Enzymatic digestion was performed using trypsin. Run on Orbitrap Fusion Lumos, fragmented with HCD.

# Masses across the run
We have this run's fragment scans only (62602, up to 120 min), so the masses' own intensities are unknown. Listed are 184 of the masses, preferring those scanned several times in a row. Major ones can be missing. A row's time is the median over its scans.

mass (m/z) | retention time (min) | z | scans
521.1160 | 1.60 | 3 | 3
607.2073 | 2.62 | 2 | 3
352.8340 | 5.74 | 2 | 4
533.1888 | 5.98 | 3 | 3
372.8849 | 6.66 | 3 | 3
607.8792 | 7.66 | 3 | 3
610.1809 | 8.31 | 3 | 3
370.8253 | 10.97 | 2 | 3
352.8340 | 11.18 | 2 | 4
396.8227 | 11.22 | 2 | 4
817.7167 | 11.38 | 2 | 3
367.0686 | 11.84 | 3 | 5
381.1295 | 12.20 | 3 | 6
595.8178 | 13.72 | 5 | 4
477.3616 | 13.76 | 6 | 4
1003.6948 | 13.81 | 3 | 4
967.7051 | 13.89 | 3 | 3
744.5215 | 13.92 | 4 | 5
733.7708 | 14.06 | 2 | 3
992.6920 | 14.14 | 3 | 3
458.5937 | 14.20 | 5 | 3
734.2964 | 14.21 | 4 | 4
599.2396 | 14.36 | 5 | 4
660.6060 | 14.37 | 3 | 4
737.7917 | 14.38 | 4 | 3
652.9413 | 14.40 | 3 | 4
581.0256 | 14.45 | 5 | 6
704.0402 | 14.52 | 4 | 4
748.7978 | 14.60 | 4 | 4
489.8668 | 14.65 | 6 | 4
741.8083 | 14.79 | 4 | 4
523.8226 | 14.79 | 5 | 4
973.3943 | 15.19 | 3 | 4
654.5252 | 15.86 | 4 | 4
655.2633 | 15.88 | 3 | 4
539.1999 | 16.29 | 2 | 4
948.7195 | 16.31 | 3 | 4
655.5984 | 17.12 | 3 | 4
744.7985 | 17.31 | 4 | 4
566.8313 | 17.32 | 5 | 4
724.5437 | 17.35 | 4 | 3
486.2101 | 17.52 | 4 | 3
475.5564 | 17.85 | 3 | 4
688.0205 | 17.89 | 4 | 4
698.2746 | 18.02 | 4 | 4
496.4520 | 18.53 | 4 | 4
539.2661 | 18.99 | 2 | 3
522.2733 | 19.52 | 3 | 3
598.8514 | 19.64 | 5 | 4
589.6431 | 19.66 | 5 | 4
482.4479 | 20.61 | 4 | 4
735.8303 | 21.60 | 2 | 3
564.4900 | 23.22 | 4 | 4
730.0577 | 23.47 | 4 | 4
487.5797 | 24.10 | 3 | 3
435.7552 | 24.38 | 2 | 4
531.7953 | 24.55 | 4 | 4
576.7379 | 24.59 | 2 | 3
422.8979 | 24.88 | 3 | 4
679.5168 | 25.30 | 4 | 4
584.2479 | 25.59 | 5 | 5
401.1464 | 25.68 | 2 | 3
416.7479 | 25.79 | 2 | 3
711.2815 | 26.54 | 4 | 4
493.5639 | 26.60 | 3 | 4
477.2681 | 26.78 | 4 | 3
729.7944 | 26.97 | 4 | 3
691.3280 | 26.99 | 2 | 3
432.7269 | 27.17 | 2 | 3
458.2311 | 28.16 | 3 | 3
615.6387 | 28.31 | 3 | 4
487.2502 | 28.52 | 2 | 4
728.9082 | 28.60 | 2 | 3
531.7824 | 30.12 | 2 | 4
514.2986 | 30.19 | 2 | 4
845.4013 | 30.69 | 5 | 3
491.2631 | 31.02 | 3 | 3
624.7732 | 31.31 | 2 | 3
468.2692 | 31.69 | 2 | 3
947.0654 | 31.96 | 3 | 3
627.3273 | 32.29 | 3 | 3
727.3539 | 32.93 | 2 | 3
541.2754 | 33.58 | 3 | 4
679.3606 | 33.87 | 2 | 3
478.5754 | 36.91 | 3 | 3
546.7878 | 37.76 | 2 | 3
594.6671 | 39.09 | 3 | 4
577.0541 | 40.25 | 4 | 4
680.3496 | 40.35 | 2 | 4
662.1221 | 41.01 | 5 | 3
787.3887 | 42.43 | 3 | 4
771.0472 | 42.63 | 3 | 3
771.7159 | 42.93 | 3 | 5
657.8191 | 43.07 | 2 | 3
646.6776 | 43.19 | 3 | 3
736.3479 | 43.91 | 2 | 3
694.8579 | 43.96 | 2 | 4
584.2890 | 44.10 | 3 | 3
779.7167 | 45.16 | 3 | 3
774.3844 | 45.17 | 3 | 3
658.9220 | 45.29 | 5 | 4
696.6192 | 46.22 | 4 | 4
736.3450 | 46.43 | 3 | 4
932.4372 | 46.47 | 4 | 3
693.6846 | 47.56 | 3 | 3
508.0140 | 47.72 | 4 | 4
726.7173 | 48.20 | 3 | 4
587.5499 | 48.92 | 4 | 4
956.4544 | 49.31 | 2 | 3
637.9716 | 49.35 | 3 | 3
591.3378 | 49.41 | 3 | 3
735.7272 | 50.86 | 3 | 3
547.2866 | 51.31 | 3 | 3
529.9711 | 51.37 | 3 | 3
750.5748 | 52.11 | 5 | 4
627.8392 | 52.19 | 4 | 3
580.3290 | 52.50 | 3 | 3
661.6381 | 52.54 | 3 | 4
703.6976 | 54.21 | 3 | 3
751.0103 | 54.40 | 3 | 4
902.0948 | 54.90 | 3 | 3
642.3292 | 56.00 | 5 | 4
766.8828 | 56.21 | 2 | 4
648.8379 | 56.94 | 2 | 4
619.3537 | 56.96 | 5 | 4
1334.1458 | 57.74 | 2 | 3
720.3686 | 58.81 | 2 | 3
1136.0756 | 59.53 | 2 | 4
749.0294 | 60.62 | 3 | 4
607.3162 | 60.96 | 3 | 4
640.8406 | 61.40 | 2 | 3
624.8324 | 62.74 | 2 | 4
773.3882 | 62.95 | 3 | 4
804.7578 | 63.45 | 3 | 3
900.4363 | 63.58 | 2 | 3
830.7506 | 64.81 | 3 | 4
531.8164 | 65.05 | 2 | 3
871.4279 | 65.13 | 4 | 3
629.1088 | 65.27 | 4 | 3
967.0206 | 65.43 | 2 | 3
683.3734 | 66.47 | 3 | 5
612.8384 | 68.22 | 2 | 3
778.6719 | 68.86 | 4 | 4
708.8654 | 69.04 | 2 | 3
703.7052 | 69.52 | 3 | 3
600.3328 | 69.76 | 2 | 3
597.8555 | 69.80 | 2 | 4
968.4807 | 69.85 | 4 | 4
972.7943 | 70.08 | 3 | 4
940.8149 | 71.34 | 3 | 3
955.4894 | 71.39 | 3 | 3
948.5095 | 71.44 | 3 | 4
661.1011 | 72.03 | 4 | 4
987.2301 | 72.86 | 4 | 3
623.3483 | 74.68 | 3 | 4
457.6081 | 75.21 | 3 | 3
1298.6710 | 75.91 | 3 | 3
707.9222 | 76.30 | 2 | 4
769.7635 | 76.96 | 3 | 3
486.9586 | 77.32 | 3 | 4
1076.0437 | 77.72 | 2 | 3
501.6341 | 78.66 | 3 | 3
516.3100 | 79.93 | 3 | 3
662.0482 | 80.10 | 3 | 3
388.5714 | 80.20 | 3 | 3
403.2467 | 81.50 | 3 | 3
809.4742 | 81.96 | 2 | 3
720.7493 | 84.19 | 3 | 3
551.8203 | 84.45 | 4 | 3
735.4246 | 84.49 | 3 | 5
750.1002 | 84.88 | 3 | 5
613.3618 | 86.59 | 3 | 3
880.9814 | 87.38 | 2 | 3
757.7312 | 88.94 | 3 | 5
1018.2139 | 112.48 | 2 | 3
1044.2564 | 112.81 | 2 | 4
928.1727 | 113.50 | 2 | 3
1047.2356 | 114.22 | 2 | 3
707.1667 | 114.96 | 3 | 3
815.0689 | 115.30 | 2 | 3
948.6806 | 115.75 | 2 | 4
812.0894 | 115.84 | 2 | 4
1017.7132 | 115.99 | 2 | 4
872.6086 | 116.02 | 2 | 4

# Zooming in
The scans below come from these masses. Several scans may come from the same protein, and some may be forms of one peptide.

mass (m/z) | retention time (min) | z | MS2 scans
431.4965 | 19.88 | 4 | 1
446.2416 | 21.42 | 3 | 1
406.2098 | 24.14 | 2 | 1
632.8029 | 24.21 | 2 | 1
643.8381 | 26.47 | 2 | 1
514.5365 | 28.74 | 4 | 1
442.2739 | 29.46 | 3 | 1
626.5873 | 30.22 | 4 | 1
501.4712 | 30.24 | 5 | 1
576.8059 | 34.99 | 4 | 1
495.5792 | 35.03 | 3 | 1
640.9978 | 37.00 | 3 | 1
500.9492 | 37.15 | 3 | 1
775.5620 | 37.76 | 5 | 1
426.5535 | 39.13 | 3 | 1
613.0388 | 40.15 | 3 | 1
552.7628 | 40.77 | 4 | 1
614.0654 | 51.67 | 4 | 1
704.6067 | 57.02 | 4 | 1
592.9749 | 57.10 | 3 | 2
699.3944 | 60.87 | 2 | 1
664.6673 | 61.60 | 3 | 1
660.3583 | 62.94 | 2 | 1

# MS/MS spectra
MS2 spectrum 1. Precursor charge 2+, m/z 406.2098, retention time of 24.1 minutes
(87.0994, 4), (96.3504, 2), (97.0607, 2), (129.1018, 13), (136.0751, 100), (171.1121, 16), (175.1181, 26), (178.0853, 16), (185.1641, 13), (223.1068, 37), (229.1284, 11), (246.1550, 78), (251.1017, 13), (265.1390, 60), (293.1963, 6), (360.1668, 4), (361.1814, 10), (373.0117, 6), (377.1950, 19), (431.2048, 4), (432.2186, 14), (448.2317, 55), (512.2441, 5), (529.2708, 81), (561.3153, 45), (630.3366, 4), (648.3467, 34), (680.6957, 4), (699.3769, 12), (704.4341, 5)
Peaks accounted for:
175.1181,y1 +R
246.1550,y2 +A
377.1950,y3 +M
448.2317,y4 +A
561.3153,y5 +I
648.3467,y6 +S
251.1017,b2 +YS
229.1284,y2-NH3
360.1668,y3-NH3
431.2048,y4-NH3
630.3366,y6-H2O
223.1068,a2
136.0751,imm Y
Candidates, best first:
1. YSIAMAR | high, 99%

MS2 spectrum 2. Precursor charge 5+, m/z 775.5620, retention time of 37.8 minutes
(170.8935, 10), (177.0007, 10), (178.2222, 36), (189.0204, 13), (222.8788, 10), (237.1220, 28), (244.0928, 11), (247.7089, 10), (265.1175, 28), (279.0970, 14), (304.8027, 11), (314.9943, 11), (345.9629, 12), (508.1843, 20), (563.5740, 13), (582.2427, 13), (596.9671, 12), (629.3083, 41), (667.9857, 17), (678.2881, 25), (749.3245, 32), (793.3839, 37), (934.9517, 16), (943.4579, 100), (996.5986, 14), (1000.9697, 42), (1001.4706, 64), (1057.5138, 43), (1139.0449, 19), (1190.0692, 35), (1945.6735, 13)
Peaks accounted for:
943.4579,y17 2+
629.3083,y17 3+
1000.9697,y18 2+ +D
1057.5138,y19 2+ +I
1139.0449,y20 2+ +Y
793.3839,y21 3+ +T
508.1843,b4
678.2881,b6 +VA
749.3245,b7 +A
934.9517,y17-NH3 2+
237.1220,int TY-CO
244.0928,int DQ
265.1175,int TY
279.0970,int YD
1001.4706,y18 2+ isotope
Candidates, best first:
1. C[Carbamidomethyl]AFEVAAYDQGANVTYIDPNSSQIGHKESMKDTAR | fairly high, 90%

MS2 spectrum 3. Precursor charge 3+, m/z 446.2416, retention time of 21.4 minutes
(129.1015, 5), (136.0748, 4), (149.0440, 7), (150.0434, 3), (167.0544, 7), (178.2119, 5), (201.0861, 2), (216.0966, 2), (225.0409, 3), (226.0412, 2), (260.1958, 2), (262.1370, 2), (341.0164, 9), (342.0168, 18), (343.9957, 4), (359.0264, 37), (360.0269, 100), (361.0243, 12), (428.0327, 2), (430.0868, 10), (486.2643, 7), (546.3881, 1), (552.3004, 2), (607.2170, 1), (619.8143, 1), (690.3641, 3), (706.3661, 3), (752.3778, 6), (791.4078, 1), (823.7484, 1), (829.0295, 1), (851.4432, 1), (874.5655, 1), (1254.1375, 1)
Peaks accounted for:
260.1958,y2 +LK
552.3004,y4 +EY
752.3778,y6 +AE
851.4432,y7 +V
486.2643,b5
129.1015,y1-H2O
136.0748,imm Y
Candidates, best first:
1. KGTQAVAEEYLK | fairly high, 90%

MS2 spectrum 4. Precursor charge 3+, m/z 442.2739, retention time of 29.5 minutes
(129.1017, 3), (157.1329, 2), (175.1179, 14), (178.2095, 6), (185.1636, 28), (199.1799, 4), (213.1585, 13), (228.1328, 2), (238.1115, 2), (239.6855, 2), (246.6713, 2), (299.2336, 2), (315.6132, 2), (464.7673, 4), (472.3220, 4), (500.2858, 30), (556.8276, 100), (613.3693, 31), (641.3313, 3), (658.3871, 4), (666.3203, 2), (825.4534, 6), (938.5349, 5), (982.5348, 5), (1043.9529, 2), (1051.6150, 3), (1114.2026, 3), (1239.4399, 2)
Peaks accounted for:
175.1179,y1 +R
472.3220,y4 +IAL
658.3871,y6 +GE
464.7673,y8 2+ +NR
500.2858,y9 2+ +A
556.8276,y10 2+ +I
613.3693,y11 2+ +L
213.1585,b2 +VL
982.5348,y9-NH3
185.1636,a2
Candidates, best first:
1. VLIANRGEIALR | high, 99%

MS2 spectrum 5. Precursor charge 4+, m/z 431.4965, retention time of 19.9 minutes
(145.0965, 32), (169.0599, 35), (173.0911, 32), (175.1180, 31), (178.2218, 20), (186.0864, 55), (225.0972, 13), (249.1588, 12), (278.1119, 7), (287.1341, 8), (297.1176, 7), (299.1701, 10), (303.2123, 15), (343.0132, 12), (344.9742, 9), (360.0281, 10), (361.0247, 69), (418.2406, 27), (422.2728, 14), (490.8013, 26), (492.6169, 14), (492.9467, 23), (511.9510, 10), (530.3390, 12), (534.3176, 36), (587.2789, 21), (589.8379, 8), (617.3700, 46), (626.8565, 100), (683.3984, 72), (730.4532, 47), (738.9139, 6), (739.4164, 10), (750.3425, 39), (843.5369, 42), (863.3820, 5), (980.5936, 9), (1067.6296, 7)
Peaks accounted for:
175.1180,y1 +R
303.2123,y2 +K
530.3390,y4 +QV
617.3700,y5 +S
730.4532,y6 +L
843.5369,y7 +L
422.2728,y7 2+
980.5936,y8 +H
490.8013,y8 2+
1067.6296,y9 +S
534.3176,y9 2+
626.8565,y11 2+ +GQ
418.2406,y11 3+
683.3984,y12 2+ +L
173.0911,b2 +AT
589.8379,y10-NH3 2+
738.9139,y13-NH3 2+
145.0965,a2
186.0864,int GQ
225.0972,int SH
287.1341,int TGQ
299.1701,int GQL
Candidates, best first:
1. ATGQLGQSHLLSQVKR | high, 99%

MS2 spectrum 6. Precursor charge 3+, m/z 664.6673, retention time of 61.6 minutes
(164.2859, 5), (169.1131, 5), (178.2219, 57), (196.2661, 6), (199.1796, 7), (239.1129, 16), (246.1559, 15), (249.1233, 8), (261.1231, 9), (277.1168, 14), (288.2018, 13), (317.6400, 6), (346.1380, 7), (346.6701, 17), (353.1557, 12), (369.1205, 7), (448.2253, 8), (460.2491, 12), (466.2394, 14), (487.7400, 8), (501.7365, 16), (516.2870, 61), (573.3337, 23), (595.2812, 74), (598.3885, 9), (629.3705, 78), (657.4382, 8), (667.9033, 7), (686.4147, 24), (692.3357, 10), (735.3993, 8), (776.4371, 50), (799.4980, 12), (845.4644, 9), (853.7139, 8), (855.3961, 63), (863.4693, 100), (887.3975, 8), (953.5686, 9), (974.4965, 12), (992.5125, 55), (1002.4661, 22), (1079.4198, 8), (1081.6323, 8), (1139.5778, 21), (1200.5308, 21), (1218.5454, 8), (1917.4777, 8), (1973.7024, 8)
Peaks accounted for:
246.1559,y2 +AR
460.2491,y4 +VD
573.3337,y5 +L
686.4147,y6 +I
799.4980,y7 +I
1081.6323,y10-NH3
Candidates, best first:
1. NMATGASTC[Carbamidomethyl]DLAIILVDAR | fairly high, 90%
Likely also present: THNLEPYFESFINNLR, 3+, precursor 665.33. Ions: b2 239.1129, y2 288.2018, b3 353.1557, b4 466.2394, y4 516.2870, b5 595.2812, y5 629.3705, b6 692.3357, y6 776.4371, b7 855.3961, y7 863.4693, y8 992.5125, b8 1002.4661, y9 1139.5778

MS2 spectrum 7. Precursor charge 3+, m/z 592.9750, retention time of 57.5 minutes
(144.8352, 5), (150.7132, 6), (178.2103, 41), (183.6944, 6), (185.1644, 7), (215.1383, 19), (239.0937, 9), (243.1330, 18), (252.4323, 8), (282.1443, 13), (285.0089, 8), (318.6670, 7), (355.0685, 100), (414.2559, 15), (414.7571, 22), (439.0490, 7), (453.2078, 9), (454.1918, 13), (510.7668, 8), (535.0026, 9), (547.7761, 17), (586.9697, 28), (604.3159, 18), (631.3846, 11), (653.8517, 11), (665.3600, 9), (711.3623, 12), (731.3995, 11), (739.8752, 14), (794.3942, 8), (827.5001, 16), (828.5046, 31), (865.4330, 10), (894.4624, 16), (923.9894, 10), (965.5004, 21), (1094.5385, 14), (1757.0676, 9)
Peaks accounted for:
731.3995,y6
894.4624,y7 +Y
965.5004,y8 +A
1094.5385,y9 +E
547.7761,y9 2+
604.3159,y10 2+ +I
653.8517,y11 2+ +V
711.3623,y12 2+ +D
739.8752,y13 2+ +G
282.1443,b3-NH3
453.2078,b5-H2O
454.1918,b5-NH3
665.3600,b7-H2O
794.3942,b8-H2O
865.4330,b9-H2O
586.9697,parent-H2O 3+
Candidates, best first:
1. QGLGDVIEAYEEVAKR | high, 99%

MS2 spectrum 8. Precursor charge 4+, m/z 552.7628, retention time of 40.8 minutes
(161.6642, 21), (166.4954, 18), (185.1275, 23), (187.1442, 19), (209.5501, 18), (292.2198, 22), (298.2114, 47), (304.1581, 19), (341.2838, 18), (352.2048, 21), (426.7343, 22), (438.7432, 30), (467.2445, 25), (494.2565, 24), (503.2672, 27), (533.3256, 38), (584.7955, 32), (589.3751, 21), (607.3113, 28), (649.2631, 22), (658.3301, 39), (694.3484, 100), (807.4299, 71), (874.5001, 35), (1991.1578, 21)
Peaks accounted for:
607.3113,y5
304.1581,y5 2+
438.7432,y8 2+ +GVI
503.2672,y9 2+ +E
584.7955,y10 2+ +Y
658.3301,y11 2+ +F
494.2565,y9-H2O 2+
Candidates, best first:
1. AGQMVDYQFYEGVIHSHAR | fairly high, 90%

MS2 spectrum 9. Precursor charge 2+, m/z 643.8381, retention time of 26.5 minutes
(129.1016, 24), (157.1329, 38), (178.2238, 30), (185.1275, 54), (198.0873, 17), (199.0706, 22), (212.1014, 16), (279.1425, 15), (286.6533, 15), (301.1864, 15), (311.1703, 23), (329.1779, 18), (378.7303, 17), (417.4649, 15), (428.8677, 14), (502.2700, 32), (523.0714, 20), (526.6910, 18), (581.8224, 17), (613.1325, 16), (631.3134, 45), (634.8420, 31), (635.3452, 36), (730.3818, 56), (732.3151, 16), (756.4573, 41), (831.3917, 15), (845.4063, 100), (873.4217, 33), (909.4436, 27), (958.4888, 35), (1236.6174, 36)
Peaks accounted for:
502.2700,y4
631.3134,y5 +E
730.3818,y6 +V
845.4063,y7 +D
958.4888,y8 +L
329.1779,b4
311.1703,b4-H2O
301.1864,a4
Candidates, best first:
1. LGSALDVEAQQR | fairly high, 90%

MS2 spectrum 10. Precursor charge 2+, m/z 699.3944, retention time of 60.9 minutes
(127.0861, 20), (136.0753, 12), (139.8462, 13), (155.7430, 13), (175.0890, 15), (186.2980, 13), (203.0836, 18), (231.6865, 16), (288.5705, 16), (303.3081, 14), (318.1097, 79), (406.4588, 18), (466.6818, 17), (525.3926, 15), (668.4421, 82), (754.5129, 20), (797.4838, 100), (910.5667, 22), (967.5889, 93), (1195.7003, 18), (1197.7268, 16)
Peaks accounted for:
668.4421,y6
797.4838,y7 +Q[Deamidated]
910.5667,y8 +I
967.5889,y9 +G
1195.7003,y11 +DL
203.0836,b2 +AM
318.1097,b3 +D
175.0890,a2
Candidates, best first:
1. AMDLGIQ[Deamidated]PLAVIR | high, 99%

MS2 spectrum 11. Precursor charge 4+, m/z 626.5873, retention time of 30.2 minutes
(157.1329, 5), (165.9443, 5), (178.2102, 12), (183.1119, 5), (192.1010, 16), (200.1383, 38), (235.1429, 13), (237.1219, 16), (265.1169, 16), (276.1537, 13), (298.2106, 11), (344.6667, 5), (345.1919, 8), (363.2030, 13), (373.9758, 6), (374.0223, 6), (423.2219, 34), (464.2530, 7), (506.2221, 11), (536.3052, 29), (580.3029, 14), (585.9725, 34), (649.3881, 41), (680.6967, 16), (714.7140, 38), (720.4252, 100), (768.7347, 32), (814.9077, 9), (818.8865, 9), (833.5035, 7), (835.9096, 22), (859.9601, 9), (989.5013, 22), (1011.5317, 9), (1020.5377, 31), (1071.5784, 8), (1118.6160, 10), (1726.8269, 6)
Peaks accounted for:
276.1537,y2 +EK
423.2219,y3 +F
536.3052,y4 +I
649.3881,y5 +L
720.4252,y6 +A
833.5035,y7 +I
1118.6160,y10 +GNN
1020.5377,y18 2+
680.6967,y18 3+
768.7347,y20 3+ +YT
200.1383,b2 +AK
363.2030,b3 +Y
464.2530,b4 +T
835.9096,b15 2+
1011.5317,y18-H2O 2+
183.1119,b2-NH3
345.1919,b3-H2O
237.1219,int YT-CO
265.1169,int YT
298.2106,int IAL
Candidates, best first:
1. AKYTGTEQQHLKGNNIALIFEK | fairly high, 90%

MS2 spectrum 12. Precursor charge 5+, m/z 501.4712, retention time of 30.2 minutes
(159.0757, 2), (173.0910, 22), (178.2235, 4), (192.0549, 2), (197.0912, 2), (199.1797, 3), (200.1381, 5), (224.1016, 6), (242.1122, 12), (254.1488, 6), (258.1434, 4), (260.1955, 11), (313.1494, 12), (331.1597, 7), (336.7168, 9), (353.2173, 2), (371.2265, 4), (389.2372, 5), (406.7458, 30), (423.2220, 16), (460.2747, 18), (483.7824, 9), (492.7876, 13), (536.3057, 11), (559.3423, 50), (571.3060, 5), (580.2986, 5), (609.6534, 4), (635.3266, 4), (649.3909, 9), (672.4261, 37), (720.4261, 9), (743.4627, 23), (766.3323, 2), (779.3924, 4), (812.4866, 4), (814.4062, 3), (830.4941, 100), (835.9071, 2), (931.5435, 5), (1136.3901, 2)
Same neutral mass as scan 11, at another charge and at about the same time. Recurring here: that scan's b2, b15 2+, y3, y4, y5 and y6.
Peaks accounted for:
423.2220,y3 +FEK
536.3057,y4 +I
649.3909,y5 +L
720.4261,y6 +A
200.1381,b2 +AK
835.9071,b15 2+
258.1434,y2-H2O
Candidates, best first:
1. AKYTGTEQQHLKGNNIALIFEK | fairly high, 90%

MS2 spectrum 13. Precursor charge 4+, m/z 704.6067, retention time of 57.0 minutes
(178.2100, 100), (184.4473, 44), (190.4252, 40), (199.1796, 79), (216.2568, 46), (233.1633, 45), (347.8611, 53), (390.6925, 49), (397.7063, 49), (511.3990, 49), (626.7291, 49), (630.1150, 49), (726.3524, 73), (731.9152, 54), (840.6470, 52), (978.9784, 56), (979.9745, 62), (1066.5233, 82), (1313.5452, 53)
Peaks accounted for:
1066.5233,y9
726.3524,y12 2+ +TFH
978.9784,y17 2+
199.1796,a2
Candidates, best first:
1. IIGDFIEAGATYITFHPEATQHIDR | low, 60%
2. something unlisted | low, 40%

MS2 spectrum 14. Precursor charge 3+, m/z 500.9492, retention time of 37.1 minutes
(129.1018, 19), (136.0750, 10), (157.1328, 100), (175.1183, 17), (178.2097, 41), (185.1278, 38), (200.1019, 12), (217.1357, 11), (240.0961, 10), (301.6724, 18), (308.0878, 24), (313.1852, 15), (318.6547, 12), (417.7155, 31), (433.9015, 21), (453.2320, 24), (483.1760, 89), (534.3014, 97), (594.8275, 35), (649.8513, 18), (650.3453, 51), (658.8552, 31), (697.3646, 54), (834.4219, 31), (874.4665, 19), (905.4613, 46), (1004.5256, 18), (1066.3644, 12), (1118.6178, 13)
Peaks accounted for:
175.1183,y1 +R
534.3014,y4 +PVY
697.3646,y5 +Y
834.4219,y6 +H
417.7155,y6 2+
905.4613,y7 +A
453.2320,y7 2+
1004.5256,y8 +V
594.8275,y10 2+ +AL
658.8552,y11 2+ +Q
185.1278,b2 +AL
313.1852,b3 +Q
650.3453,y11-NH3 2+
157.1328,a2
200.1019,int QA
136.0750,imm Y
Candidates, best first:
1. ALQALVAHYPVYR | high, 99%

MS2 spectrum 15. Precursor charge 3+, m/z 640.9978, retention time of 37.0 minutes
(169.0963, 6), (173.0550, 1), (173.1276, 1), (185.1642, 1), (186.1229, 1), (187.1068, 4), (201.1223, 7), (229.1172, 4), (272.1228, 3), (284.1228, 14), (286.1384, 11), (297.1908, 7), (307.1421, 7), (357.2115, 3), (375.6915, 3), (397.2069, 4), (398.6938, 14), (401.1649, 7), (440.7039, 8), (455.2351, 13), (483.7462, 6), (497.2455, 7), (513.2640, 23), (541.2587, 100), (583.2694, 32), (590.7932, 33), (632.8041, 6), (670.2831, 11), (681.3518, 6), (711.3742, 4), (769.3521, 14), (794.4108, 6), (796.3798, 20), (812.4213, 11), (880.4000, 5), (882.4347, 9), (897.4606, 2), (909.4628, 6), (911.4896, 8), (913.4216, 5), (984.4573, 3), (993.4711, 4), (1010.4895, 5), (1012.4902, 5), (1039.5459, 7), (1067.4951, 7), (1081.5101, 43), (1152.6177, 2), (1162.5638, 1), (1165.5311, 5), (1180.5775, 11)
Peaks accounted for:
670.2831,y5
769.3521,y6 +V
882.4347,y7 +L
1010.4895,y8 +Q
201.1223,b2 +LS
711.3742,b7
812.4213,b8 +T
911.4896,b9 +V
1039.5459,b10 +Q
993.4711,y8-NH3
794.4108,b8-H2O
173.1276,a2
Candidates, best first:
1. LSGRPEATVQLVEQYCK | fairly high, 90%

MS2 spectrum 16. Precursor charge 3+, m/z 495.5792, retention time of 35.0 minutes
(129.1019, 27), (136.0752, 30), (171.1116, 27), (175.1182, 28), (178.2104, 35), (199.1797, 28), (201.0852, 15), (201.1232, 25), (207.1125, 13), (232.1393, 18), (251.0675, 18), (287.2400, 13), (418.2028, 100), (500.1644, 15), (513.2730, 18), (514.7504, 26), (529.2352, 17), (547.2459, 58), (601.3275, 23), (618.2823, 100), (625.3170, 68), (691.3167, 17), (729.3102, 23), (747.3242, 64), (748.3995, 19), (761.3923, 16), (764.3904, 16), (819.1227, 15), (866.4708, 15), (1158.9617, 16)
Peaks accounted for:
175.1182,y1 +R
418.2028,y4 +GDA
547.2459,y5 +E
618.2823,y6 +A
747.3242,y7 +E
514.7504,y10 2+ +PAL
625.3170,b6
529.2352,y5-H2O
729.3102,y7-H2O
201.0852,int EA
Candidates, best first:
1. LVEDPALEAEGDAR | high, 99%

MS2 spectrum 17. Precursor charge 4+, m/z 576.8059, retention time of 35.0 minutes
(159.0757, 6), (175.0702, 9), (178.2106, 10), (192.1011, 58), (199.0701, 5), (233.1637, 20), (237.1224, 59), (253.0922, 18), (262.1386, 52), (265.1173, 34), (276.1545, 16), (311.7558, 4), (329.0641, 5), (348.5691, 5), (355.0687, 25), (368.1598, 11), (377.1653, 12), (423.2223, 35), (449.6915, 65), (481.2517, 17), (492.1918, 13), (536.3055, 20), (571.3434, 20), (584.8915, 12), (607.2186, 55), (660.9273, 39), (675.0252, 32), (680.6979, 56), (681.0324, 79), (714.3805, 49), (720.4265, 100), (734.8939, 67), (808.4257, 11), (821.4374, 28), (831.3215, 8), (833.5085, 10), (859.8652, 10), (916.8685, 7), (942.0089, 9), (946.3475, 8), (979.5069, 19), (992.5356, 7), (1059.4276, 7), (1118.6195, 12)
Compared with scan 12, the neutral mass is about 199.13 Da lighter. Recurring here: that scan's y3, y4 and y6.
Peaks accounted for:
276.1545,y2 +EK
423.2223,y3 +F
536.3055,y4 +I
720.4265,y6 +AL
833.5085,y7 +I
1118.6195,y10 +GNN
680.6979,y18 3+
714.3805,y19 3+ +T
265.1173,b2 +YT
237.1224,a2
681.0324,y18 3+ isotope
Candidates, best first:
1. YTGTEQQHLKGNNIALIFEK | fairly high, 90%

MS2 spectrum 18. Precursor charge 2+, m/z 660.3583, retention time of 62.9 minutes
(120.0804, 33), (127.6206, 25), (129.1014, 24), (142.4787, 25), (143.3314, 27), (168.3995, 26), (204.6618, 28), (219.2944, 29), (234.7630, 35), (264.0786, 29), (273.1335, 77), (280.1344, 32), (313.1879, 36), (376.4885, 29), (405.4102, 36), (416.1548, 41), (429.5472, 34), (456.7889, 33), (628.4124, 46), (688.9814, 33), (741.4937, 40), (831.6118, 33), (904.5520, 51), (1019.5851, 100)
Peaks accounted for:
628.4124,y5
741.4937,y6 +L
904.5520,y7 +Y
1019.5851,y8 +D
416.1548,b3 +NWD
273.1335,a2
Candidates, best first:
1. NWDYLLVQLR | fairly high, 90%

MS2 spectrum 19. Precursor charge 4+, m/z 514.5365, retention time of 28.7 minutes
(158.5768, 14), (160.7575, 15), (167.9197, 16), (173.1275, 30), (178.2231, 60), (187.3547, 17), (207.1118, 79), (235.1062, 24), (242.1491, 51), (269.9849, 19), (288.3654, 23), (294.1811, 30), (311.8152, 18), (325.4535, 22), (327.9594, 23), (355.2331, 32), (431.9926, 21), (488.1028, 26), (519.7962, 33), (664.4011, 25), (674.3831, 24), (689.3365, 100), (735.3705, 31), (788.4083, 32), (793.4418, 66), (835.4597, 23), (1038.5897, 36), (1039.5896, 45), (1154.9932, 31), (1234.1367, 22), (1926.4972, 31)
Peaks accounted for:
674.3831,y5
1038.5897,y9
519.7962,y9 2+
835.4597,y15 2+
173.1275,a2
1039.5896,y9 isotope
Candidates, best first:
1. LSNAAFVDKAPPAVIEKER | low, 60%
2. something unlisted | low, 40%

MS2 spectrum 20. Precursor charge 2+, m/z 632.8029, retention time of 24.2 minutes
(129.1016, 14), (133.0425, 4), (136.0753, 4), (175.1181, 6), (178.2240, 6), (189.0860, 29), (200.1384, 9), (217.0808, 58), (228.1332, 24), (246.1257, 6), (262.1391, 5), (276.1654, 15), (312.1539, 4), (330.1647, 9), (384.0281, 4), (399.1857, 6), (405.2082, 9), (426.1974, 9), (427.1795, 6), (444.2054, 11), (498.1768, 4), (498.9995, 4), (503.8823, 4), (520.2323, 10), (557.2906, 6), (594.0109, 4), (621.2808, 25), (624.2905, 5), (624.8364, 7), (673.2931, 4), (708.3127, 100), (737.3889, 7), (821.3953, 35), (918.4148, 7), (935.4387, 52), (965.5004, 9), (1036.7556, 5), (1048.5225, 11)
Peaks accounted for:
175.1181,y1 +R
276.1654,y2 +T
405.2082,y3 +E
520.2323,y4 +D
621.2808,y5 +T
708.3127,y6 +S
821.3953,y7 +L
935.4387,y8 +N
1048.5225,y9 +L
217.0808,b2 +SE
330.1647,b3 +L
444.2054,b4 +N
557.2906,b5 +L
918.4148,y8-NH3
312.1539,b3-H2O
426.1974,b4-H2O
427.1795,b4-NH3
189.0860,a2
624.2905,parent-NH3 2+
200.1384,int LN-CO
228.1332,int LN
Candidates, best first:
1. SELNLSTDETR | high, 99%

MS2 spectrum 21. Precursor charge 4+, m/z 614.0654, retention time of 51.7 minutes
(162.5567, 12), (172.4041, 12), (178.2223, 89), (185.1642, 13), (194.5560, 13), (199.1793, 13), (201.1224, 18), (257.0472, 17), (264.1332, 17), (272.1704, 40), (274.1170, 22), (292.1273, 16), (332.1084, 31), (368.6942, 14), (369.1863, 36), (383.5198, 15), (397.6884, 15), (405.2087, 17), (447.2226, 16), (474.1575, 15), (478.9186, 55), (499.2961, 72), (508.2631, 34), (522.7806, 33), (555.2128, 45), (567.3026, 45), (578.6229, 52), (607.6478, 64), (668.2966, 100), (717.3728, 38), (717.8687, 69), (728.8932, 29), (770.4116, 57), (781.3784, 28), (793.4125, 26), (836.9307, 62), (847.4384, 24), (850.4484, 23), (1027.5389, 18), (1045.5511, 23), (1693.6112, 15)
Peaks accounted for:
522.7806,y8 2+
728.8932,y12 2+
793.4125,y13 2+ +E
836.9307,y14 2+ +S
555.2128,b5
668.2966,b6 +L
781.3784,b7 +I
332.1084,int SED
Candidates, best first:
1. SHQSDLISEDILAYLAQHERK | fairly high, 90%

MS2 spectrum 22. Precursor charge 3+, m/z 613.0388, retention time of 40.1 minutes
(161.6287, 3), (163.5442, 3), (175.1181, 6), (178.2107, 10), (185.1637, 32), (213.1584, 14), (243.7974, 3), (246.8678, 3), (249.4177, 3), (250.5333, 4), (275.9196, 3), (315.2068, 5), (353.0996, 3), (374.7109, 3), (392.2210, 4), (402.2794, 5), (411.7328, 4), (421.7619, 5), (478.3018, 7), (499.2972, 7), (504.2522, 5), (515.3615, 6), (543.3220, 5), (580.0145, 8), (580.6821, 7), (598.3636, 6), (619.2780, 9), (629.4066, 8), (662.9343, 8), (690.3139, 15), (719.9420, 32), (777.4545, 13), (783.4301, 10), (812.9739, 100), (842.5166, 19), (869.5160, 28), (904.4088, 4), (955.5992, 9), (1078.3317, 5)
Peaks accounted for:
175.1181,y1 +R
402.2794,y3 +VK
515.3615,y4 +L
629.4066,y5 +N
315.2068,y5 2+
842.5166,y8 +GGV
421.7619,y8 2+
955.5992,y9 +I
478.3018,y9 2+
719.9420,y13 2+
777.4545,y14 2+ +D
812.9739,y15 2+ +A
869.5160,y16 2+ +L
580.0145,y16 3+
213.1584,b2 +VL
783.4301,b7
392.2210,b7 2+
185.1637,a2
Candidates, best first:
1. VLADDRLVIGGVNLVKR | high, 99%
Likely also present: MIQTQSMLDVADNSGAR, 3+, precursor 612.96. Ions: y5 504.2522, y6 619.2780, y7 690.3139, y9 904.4088

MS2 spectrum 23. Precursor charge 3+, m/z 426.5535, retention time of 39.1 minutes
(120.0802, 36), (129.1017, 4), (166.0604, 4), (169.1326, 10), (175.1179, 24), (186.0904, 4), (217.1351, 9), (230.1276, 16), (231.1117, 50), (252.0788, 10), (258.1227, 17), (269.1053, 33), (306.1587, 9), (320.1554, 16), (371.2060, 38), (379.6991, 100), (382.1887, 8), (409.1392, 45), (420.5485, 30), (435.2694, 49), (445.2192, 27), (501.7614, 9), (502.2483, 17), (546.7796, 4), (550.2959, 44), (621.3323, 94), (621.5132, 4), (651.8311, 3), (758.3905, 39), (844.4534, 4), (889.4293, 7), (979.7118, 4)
Peaks accounted for:
175.1179,y1 +R
550.2959,y4 +D[Methyl]FV
621.3323,y5 +A
758.3905,y6 +H
379.6991,y6 2+
889.4293,y7 +M
445.2192,y7 2+
501.7614,y8 2+ +I
258.1227,b2-H2O
371.2060,b3-H2O
502.2483,b4-H2O
320.1554,b5-H2O 2+
420.5485,parent-H2O 3+
269.1053,int MH
382.1887,int IMH
120.0802,imm F
Candidates, best first:
1. QFIMHAD[Methyl]FVR | very low, 30%
2. QFIMHADFVR[Methyl] | very low, 20%
3. something unlisted | low, 50%

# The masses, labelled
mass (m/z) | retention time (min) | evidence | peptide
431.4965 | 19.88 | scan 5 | ATGQLGQSHLLSQVKR
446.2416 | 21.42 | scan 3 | KGTQAVAEEYLK
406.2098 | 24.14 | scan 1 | YSIAMAR
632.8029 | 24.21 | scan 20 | SELNLSTDETR
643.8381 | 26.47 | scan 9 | LGSALDVEAQQR
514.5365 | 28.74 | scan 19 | LSNAAFVDKAPPAVIEKER (uncertain)
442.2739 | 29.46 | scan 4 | VLIANRGEIALR
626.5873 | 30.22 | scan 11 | AKYTGTEQQHLKGNNIALIFEK
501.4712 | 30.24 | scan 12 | AKYTGTEQQHLKGNNIALIFEK
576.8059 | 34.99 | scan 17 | YTGTEQQHLKGNNIALIFEK
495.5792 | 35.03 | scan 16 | LVEDPALEAEGDAR
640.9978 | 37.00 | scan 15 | LSGRPEATVQLVEQYCK
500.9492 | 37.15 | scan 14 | ALQALVAHYPVYR
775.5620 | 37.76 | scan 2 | C[Carbamidomethyl]AFEVAAYDQGANVTYIDPNSSQIGHKESMKDTAR
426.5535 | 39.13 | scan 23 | QFIMHAD[Methyl]FVR (only a guess)
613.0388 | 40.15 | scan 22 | VLADDRLVIGGVNLVKR
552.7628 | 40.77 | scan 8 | AGQMVDYQFYEGVIHSHAR
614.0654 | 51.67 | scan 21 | SHQSDLISEDILAYLAQHERK
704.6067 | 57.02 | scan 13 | IIGDFIEAGATYITFHPEATQHIDR (uncertain)
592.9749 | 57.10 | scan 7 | QGLGDVIEAYEEVAKR
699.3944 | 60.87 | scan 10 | AMDLGIQ[Deamidated]PLAVIR
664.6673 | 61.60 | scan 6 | NMATGASTC[Carbamidomethyl]DLAIILVDAR
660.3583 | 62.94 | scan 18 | NWDYLLVQLR